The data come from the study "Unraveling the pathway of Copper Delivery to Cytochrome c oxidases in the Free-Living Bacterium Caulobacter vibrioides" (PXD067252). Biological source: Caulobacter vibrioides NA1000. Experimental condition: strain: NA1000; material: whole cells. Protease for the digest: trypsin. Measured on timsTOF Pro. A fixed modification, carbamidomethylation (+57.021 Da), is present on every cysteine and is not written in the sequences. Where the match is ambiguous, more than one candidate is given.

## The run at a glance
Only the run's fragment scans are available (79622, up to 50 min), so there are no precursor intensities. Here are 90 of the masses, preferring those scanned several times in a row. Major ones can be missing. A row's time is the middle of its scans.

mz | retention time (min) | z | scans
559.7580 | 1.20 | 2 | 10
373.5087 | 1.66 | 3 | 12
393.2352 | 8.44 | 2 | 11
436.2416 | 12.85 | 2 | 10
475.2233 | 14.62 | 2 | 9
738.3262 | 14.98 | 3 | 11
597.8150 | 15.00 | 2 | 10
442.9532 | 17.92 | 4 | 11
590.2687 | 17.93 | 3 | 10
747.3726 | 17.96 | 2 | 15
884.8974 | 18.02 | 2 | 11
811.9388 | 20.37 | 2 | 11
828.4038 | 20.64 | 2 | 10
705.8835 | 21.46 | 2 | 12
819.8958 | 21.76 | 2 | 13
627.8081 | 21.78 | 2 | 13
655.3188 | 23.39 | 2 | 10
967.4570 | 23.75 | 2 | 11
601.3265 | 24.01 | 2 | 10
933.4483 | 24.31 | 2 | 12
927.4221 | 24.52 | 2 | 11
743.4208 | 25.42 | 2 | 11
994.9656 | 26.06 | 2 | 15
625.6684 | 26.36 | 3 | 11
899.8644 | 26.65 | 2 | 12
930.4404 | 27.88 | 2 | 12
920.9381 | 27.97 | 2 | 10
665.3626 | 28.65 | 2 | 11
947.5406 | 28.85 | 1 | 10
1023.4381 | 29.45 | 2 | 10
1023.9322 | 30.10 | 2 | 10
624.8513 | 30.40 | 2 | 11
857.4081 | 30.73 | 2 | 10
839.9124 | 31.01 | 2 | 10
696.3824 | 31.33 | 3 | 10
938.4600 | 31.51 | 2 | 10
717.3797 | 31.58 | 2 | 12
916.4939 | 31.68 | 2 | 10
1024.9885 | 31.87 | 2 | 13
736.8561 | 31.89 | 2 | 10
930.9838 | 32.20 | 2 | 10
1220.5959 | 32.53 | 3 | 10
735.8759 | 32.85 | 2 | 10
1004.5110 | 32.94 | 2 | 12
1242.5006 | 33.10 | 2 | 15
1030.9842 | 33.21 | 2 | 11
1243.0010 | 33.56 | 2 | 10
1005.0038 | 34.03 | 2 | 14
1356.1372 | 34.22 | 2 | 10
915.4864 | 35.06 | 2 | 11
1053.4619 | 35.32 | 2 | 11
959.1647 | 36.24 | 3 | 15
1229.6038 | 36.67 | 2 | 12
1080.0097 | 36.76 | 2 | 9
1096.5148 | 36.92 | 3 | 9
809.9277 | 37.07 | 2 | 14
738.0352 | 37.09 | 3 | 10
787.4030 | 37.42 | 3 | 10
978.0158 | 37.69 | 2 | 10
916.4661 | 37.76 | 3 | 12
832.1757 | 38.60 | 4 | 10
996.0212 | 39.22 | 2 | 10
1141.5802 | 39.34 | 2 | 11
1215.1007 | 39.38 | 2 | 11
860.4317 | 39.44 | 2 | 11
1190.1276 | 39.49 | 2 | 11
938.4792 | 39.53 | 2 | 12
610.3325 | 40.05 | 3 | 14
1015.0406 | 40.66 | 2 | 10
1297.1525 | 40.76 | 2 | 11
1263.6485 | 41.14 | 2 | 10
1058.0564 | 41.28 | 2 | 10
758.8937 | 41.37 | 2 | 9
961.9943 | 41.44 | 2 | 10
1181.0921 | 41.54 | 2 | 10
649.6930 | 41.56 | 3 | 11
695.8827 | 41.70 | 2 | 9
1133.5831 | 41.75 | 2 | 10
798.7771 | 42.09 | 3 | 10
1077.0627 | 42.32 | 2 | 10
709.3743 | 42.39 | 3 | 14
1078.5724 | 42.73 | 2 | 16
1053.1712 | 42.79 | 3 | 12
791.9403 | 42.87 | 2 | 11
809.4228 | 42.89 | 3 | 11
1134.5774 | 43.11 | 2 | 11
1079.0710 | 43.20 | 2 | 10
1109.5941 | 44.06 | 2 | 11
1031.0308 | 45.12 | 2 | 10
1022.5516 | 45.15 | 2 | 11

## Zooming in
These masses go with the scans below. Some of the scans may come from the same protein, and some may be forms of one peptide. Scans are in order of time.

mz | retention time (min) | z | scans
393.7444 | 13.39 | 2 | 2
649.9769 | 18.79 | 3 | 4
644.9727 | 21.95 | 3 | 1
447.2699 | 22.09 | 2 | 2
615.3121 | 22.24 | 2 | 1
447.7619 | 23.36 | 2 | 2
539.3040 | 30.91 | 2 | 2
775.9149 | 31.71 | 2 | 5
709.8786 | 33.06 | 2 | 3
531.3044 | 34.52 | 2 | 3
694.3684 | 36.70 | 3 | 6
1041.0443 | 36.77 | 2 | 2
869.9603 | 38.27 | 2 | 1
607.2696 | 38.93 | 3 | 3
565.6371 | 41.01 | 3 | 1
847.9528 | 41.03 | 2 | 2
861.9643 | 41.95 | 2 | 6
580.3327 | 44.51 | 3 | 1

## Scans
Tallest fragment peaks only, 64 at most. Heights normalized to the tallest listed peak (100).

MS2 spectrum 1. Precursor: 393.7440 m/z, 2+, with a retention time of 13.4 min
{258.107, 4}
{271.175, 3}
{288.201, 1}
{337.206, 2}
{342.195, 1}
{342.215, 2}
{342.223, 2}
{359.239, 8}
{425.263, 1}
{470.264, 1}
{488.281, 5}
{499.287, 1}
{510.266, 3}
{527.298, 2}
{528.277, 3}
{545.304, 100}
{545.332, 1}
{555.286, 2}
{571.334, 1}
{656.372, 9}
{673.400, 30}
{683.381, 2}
Peak identities: y2 at 288.201, y3 at 359.239, y4 at 488.281, y5 at 545.304, y6 at 673.400, y6++ at 337.206, b5 at 499.287, y2-NH3 at 271.175, y3-NH3 at 342.215, y5-H2O at 527.298, y5-NH3 at 528.277, y6-NH3 at 656.372, int(GEA) at 258.107
Candidate peptides: {"IKGEALR": "99%"}
Protein: Stomatin/prohibitin-related protein (CCNA_02619, A0A0H3CA87)

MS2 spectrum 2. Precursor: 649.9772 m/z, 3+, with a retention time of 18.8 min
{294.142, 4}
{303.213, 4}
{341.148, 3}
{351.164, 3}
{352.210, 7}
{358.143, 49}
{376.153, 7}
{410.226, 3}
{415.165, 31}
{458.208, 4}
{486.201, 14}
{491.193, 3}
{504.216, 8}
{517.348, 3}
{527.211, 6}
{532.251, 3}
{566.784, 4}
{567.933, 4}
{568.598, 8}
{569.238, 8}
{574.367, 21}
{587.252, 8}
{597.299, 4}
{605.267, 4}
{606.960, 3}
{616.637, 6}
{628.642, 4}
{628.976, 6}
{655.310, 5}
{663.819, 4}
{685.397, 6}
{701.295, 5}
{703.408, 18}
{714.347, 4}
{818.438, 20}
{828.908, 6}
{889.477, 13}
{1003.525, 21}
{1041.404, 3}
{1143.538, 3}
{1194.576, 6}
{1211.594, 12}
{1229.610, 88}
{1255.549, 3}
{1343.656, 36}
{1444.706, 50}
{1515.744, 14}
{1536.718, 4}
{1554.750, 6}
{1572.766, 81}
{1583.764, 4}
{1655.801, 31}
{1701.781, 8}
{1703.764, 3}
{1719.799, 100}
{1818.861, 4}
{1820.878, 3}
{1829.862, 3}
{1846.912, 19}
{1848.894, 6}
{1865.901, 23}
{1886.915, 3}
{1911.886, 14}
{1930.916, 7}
Peak identities: y2 at 303.213, y4 at 517.348, y5 at 574.367, y6 at 703.408, y6++ at 352.210, y7 at 818.438, y8 at 889.477, y9 at 1003.525, y10++ at 566.784, y11 at 1229.610, y12 at 1343.656, y13 at 1444.706, y14 at 1515.744, y15 at 1572.766, y16 at 1719.799, y17 at 1818.861, y17+++ at 606.960, b3 at 376.153, b5 at 504.216, b6 at 605.267, y6-H2O at 685.397, y11-H2O at 1211.594, y12-NH3++ at 663.819, y13-NH3++ at 714.347, y15-H2O at 1554.750, y16-CH4SO at 1655.801, y16-H2O at 1701.781, b3-H2O at 358.143, b4-H2O at 415.165, b5-H2O at 486.201, b6-H2O at 587.252, b7-CH4SO at 655.310, b7-H2O at 701.295, prec-CH4SO+++ at 628.642, int(NPE) at 341.148, int(PENAD) at 527.211, prec-CH4SO+++ isotope at 628.976
Candidate peptides: {"EVM(+15.99)GATNPENADEGTIRK": "99%"}
Protein: Nucleoside diphosphate kinase (ndk, B8GW43)

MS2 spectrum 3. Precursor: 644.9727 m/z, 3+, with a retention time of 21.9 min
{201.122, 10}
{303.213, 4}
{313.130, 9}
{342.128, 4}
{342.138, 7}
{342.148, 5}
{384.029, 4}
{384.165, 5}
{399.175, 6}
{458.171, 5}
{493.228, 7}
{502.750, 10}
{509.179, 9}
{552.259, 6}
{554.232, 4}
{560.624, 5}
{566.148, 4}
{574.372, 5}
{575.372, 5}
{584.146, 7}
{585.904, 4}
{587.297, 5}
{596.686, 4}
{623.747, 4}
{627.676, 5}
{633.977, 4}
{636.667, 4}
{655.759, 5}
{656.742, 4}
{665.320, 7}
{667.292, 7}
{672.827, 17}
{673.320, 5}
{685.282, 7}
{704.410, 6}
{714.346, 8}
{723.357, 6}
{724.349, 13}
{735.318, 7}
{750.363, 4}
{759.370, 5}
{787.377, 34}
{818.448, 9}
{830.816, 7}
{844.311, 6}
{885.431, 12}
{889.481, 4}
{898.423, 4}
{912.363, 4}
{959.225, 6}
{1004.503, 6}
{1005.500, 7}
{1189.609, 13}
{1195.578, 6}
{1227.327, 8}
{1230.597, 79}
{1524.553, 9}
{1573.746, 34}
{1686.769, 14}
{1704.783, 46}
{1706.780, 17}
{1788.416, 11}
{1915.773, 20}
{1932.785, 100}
Relative to scan 2, this peptide measures about 15.01 Da lighter. Shared peaks include scan 2's y2, y5, y7 and y8. Shifted by that mass: scan 2's y16 to 1704.783.
Peak identities: y2 at 303.213, y5 at 574.372, y7 at 818.448, y8 at 889.481, y9 at 1004.503, y9++ at 502.750, y11 at 1230.597, y12++ at 672.827, y13++ at 723.357, y15 at 1573.746, y15++ at 787.377, y16 at 1704.783, y13-H2O++ at 714.346, y14-NH3++ at 750.363, y16-H2O at 1686.769, b3-H2O at 342.148, b4-H2O at 399.175, b9-NH3 at 912.363, a2 at 201.122, int(PEN(+0.98)) at 342.128, y9 isotope at 1005.500
Candidate peptides: {"EVMGATNPEN(+0.98)ADEGTIRK": "99%"}
Protein: Nucleoside diphosphate kinase (ndk, B8GW43)

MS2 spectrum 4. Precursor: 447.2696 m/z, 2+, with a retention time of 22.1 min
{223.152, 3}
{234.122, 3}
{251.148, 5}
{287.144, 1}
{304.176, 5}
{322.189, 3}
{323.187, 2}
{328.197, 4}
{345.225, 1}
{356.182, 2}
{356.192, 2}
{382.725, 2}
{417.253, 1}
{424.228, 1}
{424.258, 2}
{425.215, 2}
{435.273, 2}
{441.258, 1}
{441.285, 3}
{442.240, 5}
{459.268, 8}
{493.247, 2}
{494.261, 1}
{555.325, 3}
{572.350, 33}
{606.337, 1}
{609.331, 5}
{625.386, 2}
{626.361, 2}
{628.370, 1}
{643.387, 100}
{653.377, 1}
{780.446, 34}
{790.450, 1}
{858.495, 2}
Peak identities: y3 at 345.225, y4 at 459.268, y5 at 572.350, y6 at 643.387, y7 at 780.446, b2 at 251.148, b3 at 322.189, b4 at 435.273, b6 at 606.337, y3-NH3 at 328.197, y4-H2O at 441.258, y4-NH3 at 442.240, y5-NH3 at 555.325, y6-NH3 at 626.361, b3-H2O at 304.176, b4-H2O at 417.253, a2 at 223.152, int(ALNG) at 356.192
Candidate peptides: {"LHALNGLR": "99%"}
Protein: Carboxypeptidase G2 (CCNA_01677, A0A0H3C8N3)

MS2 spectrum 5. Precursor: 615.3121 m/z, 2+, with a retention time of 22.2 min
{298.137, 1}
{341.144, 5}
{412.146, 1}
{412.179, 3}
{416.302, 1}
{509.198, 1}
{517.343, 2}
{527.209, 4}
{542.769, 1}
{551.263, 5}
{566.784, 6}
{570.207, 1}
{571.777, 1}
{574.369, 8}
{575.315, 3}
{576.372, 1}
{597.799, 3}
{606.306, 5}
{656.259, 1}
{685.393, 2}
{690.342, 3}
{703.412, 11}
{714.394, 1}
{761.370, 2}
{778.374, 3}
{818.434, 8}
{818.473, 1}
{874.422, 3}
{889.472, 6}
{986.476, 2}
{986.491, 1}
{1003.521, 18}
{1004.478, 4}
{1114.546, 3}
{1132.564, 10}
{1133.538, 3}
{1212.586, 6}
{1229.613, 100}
Relative to scan 3, the neutral mass is about 703.29 Da lighter. Recurring here: that scan's y5, y7 and y8.
Peak identities: y3 at 416.302, y4 at 517.343, y5 at 574.369, y6 at 703.412, y7 at 818.434, y8 at 889.472, y9 at 1003.521, y10 at 1132.564, y10++ at 566.784, b3 at 341.144, b4 at 412.179, b5 at 527.209, b6 at 656.259, y6-H2O at 685.393, y9-NH3 at 986.491, y10-H2O at 1114.546, b5-H2O at 509.198, prec-H2O++ at 606.306, prec at 1229.613
Candidate peptides: {"PENADEGTIRK": "99%"}
Protein: Nucleoside diphosphate kinase (ndk, B8GW43)

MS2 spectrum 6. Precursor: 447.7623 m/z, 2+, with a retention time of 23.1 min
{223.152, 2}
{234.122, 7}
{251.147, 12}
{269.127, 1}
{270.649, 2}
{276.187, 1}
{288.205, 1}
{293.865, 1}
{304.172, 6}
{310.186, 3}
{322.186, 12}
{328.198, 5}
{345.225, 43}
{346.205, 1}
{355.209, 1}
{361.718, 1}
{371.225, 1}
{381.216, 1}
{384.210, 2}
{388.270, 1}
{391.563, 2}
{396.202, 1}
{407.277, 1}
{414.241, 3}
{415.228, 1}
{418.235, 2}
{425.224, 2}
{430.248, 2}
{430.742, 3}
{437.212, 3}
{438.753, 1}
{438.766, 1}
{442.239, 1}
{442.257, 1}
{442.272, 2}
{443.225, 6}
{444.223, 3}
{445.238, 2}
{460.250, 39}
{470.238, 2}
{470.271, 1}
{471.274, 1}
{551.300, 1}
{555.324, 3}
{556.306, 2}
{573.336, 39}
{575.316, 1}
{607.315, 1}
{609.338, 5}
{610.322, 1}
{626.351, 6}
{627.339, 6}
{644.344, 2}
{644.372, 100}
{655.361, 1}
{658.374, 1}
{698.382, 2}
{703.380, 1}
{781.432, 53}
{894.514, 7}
Against scan 4, this peptide measures about 0.99 Da heavier. Recurring here: scan 4's b2, b3 and y3. Moved by the same mass: that scan's b6 to 607.315, y4 to 460.250, y5 to 573.336, y6 to 644.372, y7 to 781.432.
Peak identities: y2 at 288.205, y3 at 345.225, y4 at 460.250, y5 at 573.336, y6 at 644.372, y7 at 781.432, b2 at 251.147, b3 at 322.186, b6 at 607.315, y3-NH3 at 328.198, y4-H2O at 442.239, y4-NH3 at 443.225, y5-NH3 at 556.306, y6-NH3 at 627.339, b3-H2O at 304.172, b7-NH3 at 703.380, a2 at 223.152, prec-H2O++ at 438.753, prec at 894.514, int(HALN(+0.98)) at 437.212
Candidate peptides: {"LHALN(+0.98)GLR": "99%"}
Protein: Carboxypeptidase G2 (CCNA_01677, A0A0H3C8N3)

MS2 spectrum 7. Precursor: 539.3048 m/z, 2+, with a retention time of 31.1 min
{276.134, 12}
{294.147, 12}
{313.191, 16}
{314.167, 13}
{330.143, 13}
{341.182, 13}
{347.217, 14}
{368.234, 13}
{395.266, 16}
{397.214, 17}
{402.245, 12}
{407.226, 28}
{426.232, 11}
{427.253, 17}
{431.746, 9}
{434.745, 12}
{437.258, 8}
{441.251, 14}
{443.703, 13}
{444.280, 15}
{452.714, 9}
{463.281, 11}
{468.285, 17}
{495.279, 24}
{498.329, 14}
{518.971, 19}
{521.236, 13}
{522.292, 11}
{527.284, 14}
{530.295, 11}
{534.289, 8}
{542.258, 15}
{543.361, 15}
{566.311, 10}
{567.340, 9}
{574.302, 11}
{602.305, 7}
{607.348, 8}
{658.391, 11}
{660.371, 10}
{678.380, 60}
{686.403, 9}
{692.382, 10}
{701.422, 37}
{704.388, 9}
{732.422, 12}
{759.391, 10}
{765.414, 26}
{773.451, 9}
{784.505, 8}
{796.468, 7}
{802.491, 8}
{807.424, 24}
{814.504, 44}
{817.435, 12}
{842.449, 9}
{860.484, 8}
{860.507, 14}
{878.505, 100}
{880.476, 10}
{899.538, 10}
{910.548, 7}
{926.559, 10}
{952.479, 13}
Peak identities: y2 at 294.147, y3 at 407.226, y5 at 607.348, y6 at 678.380, y7 at 765.414, y8 at 878.505, b3 at 313.191, y2-H2O at 276.134, y6-H2O at 660.371, y7-CH4SO at 701.422, y8-CH4SO at 814.504, y8-H2O at 860.484, y9-NH3++ at 495.279, prec-H2O++ at 530.295
Candidate peptides: {"AQLSASILM(+15.99)K": "99%"}
Protein: Carboxypeptidase G2 (CCNA_01677, A0A0H3C8N3)

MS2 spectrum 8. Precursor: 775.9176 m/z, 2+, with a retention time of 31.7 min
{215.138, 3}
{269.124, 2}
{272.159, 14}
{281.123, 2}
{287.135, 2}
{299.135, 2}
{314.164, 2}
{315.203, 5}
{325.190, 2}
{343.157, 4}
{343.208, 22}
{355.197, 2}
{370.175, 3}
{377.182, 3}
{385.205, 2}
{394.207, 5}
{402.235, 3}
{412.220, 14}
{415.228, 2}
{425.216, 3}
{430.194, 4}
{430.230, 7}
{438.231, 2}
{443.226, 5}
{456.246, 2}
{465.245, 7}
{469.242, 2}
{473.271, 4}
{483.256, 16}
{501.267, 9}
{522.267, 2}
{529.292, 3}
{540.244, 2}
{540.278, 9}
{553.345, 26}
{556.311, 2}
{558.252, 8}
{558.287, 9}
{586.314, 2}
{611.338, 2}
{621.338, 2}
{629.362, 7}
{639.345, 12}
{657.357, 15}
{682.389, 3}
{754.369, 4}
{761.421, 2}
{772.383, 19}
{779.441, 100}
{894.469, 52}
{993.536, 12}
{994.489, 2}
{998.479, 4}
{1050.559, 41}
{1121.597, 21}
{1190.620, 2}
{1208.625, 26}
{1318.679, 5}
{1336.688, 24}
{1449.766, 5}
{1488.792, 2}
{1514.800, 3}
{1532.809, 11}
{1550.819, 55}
Peak identities: y3 at 343.208, y5 at 553.345, y6 at 682.389, y7 at 779.441, y8 at 894.469, y9 at 993.536, y10 at 1050.559, y11 at 1121.597, y14 at 1336.688, y15 at 1449.766, b2 at 215.138, b3 at 272.159, b5 at 430.230, b6 at 501.267, b7 at 558.287, b8 at 657.357, b9 at 772.383, b11 at 998.479, b13 at 1208.625, y14-H2O at 1318.679, b4-H2O at 325.190, b5-H2O at 412.220, b6-H2O at 483.256, b7-H2O at 540.278, b8-H2O at 639.345, b9-H2O at 754.369, a5 at 402.235, a6 at 473.271, a8 at 629.362, prec at 1550.819, int(GASA) at 287.135
Candidate peptides: {"TLGASAGVDPEPLPAR": "99%"}
Protein: Stomatin/prohibitin-related protein (CCNA_02619, A0A0H3CA87)

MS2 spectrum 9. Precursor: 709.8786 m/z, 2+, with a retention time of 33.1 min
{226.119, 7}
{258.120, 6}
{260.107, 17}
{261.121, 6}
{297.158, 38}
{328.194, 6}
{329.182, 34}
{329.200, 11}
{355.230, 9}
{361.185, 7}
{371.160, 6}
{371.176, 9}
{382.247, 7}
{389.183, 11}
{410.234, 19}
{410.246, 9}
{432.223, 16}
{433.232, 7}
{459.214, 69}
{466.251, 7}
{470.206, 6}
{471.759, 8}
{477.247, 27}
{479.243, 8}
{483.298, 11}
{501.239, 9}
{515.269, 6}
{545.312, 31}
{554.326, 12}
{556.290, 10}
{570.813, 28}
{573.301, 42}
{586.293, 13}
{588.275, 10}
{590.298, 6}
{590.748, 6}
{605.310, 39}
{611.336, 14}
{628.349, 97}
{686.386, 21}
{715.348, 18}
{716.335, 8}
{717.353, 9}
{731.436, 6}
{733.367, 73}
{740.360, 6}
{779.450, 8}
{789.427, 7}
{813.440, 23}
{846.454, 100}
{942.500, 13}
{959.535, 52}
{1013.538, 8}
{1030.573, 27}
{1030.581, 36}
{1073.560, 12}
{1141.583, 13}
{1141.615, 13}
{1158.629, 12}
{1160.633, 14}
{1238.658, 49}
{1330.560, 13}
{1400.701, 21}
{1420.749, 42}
Peak identities: y4 at 477.247, y5 at 605.310, y6 at 733.367, y7 at 846.454, y8 at 959.535, y9 at 1030.573, y10 at 1158.629, y11++ at 628.349, b2 at 261.121, b3 at 389.183, b5 at 573.301, b6 at 686.386, b8 at 942.500, b9 at 1073.560, y3-NH3 at 329.182, y5-NH3 at 588.275, y6-NH3 at 716.335, y8-NH3++ at 471.759, y9-NH3 at 1013.538, y10-NH3 at 1141.615, y11-NH3 at 1238.658, b3-H2O at 371.176, a3 at 361.185, a5 at 545.312, int(PQ) at 226.119, int(QM) at 260.107, int(PQA) at 297.158
Candidate peptides: {"YPQAIIQQMQAK": "99%"}
Protein: Stomatin/prohibitin-related protein (CCNA_02619, A0A0H3CA87)

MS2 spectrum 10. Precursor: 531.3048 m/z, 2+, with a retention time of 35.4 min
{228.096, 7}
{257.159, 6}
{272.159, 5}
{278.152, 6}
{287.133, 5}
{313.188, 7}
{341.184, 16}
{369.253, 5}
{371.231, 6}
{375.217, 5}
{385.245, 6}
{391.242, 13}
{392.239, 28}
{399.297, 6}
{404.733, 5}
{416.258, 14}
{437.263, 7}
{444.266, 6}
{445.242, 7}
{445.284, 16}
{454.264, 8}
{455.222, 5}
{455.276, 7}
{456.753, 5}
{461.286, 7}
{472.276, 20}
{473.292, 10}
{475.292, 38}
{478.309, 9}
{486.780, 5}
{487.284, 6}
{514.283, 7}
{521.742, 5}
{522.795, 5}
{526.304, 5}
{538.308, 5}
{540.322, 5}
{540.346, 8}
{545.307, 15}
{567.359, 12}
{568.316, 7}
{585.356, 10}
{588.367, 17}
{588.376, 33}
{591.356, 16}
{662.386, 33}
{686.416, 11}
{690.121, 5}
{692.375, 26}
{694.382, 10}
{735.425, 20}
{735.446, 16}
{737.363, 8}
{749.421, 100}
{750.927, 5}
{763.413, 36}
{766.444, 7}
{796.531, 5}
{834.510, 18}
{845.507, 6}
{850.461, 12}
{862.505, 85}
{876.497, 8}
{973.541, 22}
Compared with scan 7, this peptide measures about 16.00 Da lighter. Shared peaks include scan 7's b3. Moved by the same mass: scan 7's y2 to 278.152, y5 to 591.356, y6 to 662.386, y7 to 749.421, y8 to 862.505.
Peak identities: y2 at 278.152, y3 at 391.242, y5 at 591.356, y6 at 662.386, y7 at 749.421, y7++ at 375.217, y8 at 862.505, b3 at 313.188, y9-NH3 at 973.541, y9-H2O++ at 486.780, b8-H2O at 766.444, prec-NH3++ at 522.795, int(LSA) at 272.159, int(ASIL) at 385.245, y9-H2O++ isotope at 487.284
Candidate peptides: {"AQLSASILMK": "99%"}
Protein: Carboxypeptidase G2 (CCNA_01677, A0A0H3C8N3)
Probable co-eluting peptide: GELAFEGALR/2 at m/z 531.78, with y5 at 545.307, y6 at 692.375, y7 at 763.413, y8 at 876.497

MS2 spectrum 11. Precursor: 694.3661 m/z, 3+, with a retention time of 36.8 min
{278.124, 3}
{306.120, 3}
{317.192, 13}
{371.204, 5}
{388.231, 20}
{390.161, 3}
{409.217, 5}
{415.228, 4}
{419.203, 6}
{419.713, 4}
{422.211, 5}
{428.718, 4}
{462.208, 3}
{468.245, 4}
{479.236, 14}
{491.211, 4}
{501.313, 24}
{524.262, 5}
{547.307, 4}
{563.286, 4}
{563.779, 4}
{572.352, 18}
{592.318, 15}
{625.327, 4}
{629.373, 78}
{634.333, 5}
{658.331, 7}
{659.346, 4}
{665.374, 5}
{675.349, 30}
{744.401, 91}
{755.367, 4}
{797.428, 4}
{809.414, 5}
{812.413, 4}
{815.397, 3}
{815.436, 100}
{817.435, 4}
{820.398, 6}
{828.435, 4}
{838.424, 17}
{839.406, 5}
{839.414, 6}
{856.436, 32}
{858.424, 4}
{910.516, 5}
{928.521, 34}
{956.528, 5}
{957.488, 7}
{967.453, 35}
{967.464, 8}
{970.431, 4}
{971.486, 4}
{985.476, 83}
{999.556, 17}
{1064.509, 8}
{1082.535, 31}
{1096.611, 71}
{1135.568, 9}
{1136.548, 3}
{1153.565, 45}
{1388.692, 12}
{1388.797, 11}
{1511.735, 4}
Peak identities: y3 at 317.192, y4 at 388.231, y5 at 501.313, y6 at 572.352, y7 at 629.373, y8 at 744.401, y9 at 815.436, y10 at 928.521, y11 at 999.556, y12 at 1096.611, b4 at 422.211, b5 at 479.236, b6 at 592.318, b8 at 856.436, b8++ at 428.718, b9 at 985.476, b10 at 1082.535, b11 at 1153.565, b15++ at 755.367, y4-NH3 at 371.204, y9-H2O at 797.428, y10-H2O at 910.516, b3-NH3 at 306.120, b5-NH3 at 462.208, b7-H2O at 675.349, b8-H2O at 838.424, b8-NH3 at 839.406, b8-H2O++ at 419.713, b9-H2O at 967.464, b10-H2O at 1064.509, b11-NH3 at 1136.548, a8 at 828.435, int(PALAD) at 468.245, int(TYEP) at 491.211
Candidate peptides: {"QGHVGLTYEPALADGALAAAR": "99%"}
Protein: Carboxypeptidase G2 (CCNA_01677, A0A0H3C8N3)

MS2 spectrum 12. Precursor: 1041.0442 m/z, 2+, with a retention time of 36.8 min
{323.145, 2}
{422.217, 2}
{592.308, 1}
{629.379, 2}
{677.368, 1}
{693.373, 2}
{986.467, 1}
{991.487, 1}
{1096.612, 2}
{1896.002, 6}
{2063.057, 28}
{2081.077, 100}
Same neutral mass as scan 11, in a different charge state and at about the same time. Recurring here: scan 11's b4, y7 and y12.
Peak identities: y7 at 629.379, y12 at 1096.612, y19 at 1896.002, b3 at 323.145, b4 at 422.217, b7 at 693.373, prec at 2081.077
Candidate peptides: {"QGHVGLTYEPALADGALAAAR": "90%"}
Protein: Carboxypeptidase G2 (CCNA_01677, A0A0H3C8N3)

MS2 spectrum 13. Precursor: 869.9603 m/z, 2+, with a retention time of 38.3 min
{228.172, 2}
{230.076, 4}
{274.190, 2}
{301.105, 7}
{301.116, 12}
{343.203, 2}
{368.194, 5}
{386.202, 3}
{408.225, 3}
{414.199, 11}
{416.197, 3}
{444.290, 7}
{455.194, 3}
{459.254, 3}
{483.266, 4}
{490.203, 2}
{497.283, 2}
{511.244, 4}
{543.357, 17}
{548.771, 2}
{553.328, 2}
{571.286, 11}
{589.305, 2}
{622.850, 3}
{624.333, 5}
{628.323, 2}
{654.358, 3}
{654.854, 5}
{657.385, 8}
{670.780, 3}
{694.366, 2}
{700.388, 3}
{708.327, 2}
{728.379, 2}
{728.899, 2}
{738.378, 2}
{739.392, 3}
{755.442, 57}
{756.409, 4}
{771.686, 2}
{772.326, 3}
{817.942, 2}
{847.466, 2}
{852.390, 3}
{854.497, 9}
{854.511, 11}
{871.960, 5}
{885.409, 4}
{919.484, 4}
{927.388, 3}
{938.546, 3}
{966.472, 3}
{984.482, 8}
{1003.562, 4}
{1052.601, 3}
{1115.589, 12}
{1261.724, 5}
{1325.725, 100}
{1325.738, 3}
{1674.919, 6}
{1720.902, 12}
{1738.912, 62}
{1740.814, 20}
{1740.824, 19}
Peak identities: y2 at 274.190, y4 at 444.290, y5 at 543.357, y7 at 755.442, y8 at 854.511, y10 at 1115.589, y12 at 1325.725, b5 at 414.199, b7 at 624.333, b8 at 738.378, b9 at 885.409, b10 at 984.482, y12-CH4SO at 1261.724, y12-H2O++ at 654.358, y12-NH3++ at 654.854, b10-H2O at 966.472, a5 at 386.202, prec at 1738.912, int(DGG) at 230.076, int(DGGA) at 301.116
Candidate peptides: {"IDGGAPLNM(+15.99)VPDVAVVR": "99%"}
Protein: Carboxypeptidase G2 (CCNA_01677, A0A0H3C8N3)

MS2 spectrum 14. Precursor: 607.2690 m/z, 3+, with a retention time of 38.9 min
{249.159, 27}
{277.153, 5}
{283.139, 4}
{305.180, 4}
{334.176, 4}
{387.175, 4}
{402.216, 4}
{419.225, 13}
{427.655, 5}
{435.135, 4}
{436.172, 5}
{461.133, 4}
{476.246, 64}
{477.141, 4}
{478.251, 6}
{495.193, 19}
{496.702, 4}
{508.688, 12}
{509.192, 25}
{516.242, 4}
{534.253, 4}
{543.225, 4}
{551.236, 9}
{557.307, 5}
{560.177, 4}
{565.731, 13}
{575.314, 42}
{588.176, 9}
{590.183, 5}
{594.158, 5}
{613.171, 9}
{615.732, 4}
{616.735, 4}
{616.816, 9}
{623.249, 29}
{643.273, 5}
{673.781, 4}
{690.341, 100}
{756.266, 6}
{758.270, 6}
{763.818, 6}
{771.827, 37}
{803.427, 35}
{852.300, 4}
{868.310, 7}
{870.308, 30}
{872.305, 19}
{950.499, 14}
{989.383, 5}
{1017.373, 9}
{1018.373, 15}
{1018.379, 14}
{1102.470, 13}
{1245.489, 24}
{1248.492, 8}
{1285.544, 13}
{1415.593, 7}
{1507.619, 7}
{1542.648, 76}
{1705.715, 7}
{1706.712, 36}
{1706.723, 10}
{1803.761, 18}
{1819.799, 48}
Peak identities: y5 at 575.314, y6 at 690.341, b12 at 1245.489, y5-H2O at 557.307
Candidate peptides: {"EVM(+15.99)GATNPENADEGTIR": "60%", "other": "40%"}
Protein: Nucleoside diphosphate kinase (ndk, B8GW43), if the peptide is right

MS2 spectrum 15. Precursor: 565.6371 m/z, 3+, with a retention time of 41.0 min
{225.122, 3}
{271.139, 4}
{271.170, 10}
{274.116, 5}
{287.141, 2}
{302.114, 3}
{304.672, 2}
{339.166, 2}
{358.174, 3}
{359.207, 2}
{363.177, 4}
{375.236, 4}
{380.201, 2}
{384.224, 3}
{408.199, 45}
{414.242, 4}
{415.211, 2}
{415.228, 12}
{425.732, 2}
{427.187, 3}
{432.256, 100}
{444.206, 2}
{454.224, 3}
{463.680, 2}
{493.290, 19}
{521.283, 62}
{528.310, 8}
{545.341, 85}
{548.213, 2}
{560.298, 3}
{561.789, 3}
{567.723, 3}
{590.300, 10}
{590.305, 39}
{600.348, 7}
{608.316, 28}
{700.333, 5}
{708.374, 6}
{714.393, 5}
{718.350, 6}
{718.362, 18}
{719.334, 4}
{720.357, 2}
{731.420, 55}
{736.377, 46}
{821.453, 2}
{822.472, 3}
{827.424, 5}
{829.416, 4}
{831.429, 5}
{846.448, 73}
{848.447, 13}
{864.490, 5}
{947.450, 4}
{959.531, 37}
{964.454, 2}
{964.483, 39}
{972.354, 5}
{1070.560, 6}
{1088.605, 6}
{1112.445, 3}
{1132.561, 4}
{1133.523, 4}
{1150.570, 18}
Peak identities: y3 at 375.236, y4 at 432.256, y5 at 545.341, y6 at 731.420, y7 at 846.448, y8 at 959.531, b4 at 408.199, b5 at 521.283, b6 at 608.316, b7 at 736.377, b9 at 964.483, b10 at 1150.570, y4-H2O at 414.242, y4-NH3 at 415.228, y5-NH3 at 528.310, y6-NH3 at 714.393, y7-NH3 at 829.416, y7-NH3++ at 415.211, y9-NH3 at 1070.560, b6-H2O at 590.305, b7-H2O at 718.362, b9-NH3 at 947.450, b10-H2O at 1132.561, a5 at 493.290, int(GVN) at 271.139, int(DW) at 302.114, int(GVNI) at 384.224, int(SQLD) at 444.206
Candidate peptides: {"HGVNISQLDWIGSIR": "99%"}
Protein: Stomatin/prohibitin-related protein (CCNA_02619, A0A0H3CA87)

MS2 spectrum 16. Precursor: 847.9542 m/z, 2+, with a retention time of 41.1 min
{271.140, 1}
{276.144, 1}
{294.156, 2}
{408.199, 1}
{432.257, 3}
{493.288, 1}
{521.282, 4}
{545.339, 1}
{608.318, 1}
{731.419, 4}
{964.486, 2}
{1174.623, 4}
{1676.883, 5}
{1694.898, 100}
Same neutral mass as scan 15, at another charge and at about the same time. Shared peaks include that scan's b4, b5, b6, b9, y4, y5 and y6.
Peak identities: y4 at 432.257, y5 at 545.339, y6 at 731.419, y10 at 1174.623, b3 at 294.156, b4 at 408.199, b5 at 521.282, b6 at 608.318, b9 at 964.486, b3-H2O at 276.144, a5 at 493.288, prec at 1694.898
Candidate peptides: {"HGVNISQLDWIGSIR": "99%"}
Protein: Stomatin/prohibitin-related protein (CCNA_02619, A0A0H3CA87)

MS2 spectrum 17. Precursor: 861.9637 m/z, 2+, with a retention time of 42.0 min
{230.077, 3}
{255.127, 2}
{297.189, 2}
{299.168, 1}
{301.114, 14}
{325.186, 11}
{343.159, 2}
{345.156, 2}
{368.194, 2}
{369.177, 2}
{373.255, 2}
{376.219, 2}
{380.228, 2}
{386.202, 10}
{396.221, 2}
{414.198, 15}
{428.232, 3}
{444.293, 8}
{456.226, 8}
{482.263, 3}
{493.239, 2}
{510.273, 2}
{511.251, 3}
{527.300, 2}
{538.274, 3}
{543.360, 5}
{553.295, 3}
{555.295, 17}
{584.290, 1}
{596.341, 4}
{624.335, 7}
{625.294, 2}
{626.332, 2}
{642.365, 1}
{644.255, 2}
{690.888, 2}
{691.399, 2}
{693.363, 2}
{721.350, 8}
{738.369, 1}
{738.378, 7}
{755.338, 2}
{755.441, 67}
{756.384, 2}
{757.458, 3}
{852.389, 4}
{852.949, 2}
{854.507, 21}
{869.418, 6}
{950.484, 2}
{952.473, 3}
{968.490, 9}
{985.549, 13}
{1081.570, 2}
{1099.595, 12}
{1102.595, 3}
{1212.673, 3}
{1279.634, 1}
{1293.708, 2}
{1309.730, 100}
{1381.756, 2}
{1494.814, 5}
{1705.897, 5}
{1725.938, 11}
Compared with scan 13, the neutral mass is about 15.99 Da lighter. Recurring here: that scan's b5, b7, b8, y4, y5, y7 and y8. Shifted by that mass: scan 13's b9 to 869.418, b10 to 968.490, y10 to 1099.595, y12 to 1309.730.
Peak identities: y3 at 373.255, y4 at 444.293, y5 at 543.360, y7 at 755.441, y8 at 854.507, y9 at 985.549, y10 at 1099.595, y11 at 1212.673, y12 at 1309.730, y13++ at 690.888, y15 at 1494.814, b4 at 343.159, b5 at 414.198, b6 at 511.251, b7 at 624.335, b8 at 738.378, b9 at 869.418, b10 at 968.490, b13 at 1279.634, b6-H2O at 493.239, b8-NH3 at 721.350, b9-NH3 at 852.389, b10-H2O at 950.484, a5 at 386.202, a7 at 596.341, int(DGG) at 230.077, int(DGGA) at 301.114, int(PLN) at 325.186, int(NMV) at 345.156, int(APLN) at 396.221, int(PLNM) at 456.226, int(PDVAV) at 482.263, int(PLNMV) at 555.295
Candidate peptides: {"IDGGAPLNMVPDVAVVR": "99%"}
Protein: Carboxypeptidase G2 (CCNA_01677, A0A0H3C8N3)

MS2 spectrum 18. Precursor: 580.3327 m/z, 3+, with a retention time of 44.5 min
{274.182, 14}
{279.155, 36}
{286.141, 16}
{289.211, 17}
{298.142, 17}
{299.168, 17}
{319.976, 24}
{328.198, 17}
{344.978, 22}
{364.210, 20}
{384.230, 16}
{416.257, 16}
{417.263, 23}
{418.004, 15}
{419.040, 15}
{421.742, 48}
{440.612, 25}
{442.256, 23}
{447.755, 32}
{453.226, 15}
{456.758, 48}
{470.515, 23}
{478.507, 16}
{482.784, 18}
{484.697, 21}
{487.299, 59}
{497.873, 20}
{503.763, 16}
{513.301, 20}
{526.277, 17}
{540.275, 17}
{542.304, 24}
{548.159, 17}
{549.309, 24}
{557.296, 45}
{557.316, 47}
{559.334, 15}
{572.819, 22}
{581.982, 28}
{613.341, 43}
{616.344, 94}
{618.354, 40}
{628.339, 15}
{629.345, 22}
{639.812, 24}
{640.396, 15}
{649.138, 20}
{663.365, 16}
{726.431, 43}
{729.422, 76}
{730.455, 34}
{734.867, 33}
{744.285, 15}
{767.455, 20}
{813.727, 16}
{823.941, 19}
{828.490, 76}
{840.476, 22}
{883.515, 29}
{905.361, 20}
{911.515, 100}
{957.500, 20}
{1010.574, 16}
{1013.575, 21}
Peak identities: y4 at 416.257, y5 at 487.299, y6 at 616.344, y7 at 729.422, y8 at 828.490, y10 at 1013.575, b3 at 384.230, b5 at 542.304, b6 at 613.341, b7 at 726.431, b8 at 840.476, b9 at 911.515, b10 at 1010.574, y3-NH3 at 328.198, a9 at 883.515
Candidate peptides: {"RNLTGAINAVIEAAGLR": "99%"}
Protein: Nucleoside diphosphate kinase (ndk, B8GW43)

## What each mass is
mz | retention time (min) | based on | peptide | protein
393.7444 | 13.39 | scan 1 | IKGEALR | Stomatin/prohibitin-related protein (A0A0H3CA87)
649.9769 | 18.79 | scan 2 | EVM(+15.99)GATNPENADEGTIRK | ndk
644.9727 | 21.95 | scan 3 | EVMGATNPEN(+0.98)ADEGTIRK | ndk
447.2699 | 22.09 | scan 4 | LHALNGLR | Carboxypeptidase G2 (A0A0H3C8N3)
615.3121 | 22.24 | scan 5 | PENADEGTIRK | ndk
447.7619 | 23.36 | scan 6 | LHALN(+0.98)GLR | Carboxypeptidase G2 (A0A0H3C8N3)
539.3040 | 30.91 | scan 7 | AQLSASILM(+15.99)K | Carboxypeptidase G2 (A0A0H3C8N3)
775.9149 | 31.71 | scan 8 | TLGASAGVDPEPLPAR | Stomatin/prohibitin-related protein (A0A0H3CA87)
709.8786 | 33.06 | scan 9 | YPQAIIQQMQAK | Stomatin/prohibitin-related protein (A0A0H3CA87)
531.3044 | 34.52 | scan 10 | AQLSASILMK | Carboxypeptidase G2 (A0A0H3C8N3)
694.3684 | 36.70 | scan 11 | QGHVGLTYEPALADGALAAAR | Carboxypeptidase G2 (A0A0H3C8N3)
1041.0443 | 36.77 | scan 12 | QGHVGLTYEPALADGALAAAR | Carboxypeptidase G2 (A0A0H3C8N3)
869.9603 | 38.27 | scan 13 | IDGGAPLNM(+15.99)VPDVAVVR | Carboxypeptidase G2 (A0A0H3C8N3)
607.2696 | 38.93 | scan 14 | EVM(+15.99)GATNPENADEGTIR (uncertain) | ndk, if the peptide is right
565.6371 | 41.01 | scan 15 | HGVNISQLDWIGSIR | Stomatin/prohibitin-related protein (A0A0H3CA87)
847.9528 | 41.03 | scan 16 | HGVNISQLDWIGSIR | Stomatin/prohibitin-related protein (A0A0H3CA87)
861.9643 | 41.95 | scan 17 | IDGGAPLNMVPDVAVVR | Carboxypeptidase G2 (A0A0H3C8N3)
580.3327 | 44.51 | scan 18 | RNLTGAINAVIEAAGLR | ndk

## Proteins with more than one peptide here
- Scans 1, 8, 9, 15 and 16: 4 peptides of Stomatin/prohibitin-related protein (CCNA_02619, A0A0H3CA87). These scans cover residues 62-77, 200-226 and 263-269 of its 301 residues.
- Scans 2, 3, 5 and 18: 3 peptides of Nucleoside diphosphate kinase (ndk, B8GW43). These scans cover residues 16-32 and 87-104 of its 139 residues. Scan 14 may belong here too.
- Scans 4, 6, 7, 10, 11, 12, 13 and 17: 4 peptides of Carboxypeptidase G2 (CCNA_01677, A0A0H3C8N3). These scans cover residues 182-202, 240-247, 257-273 and 387-396 of its 414 residues.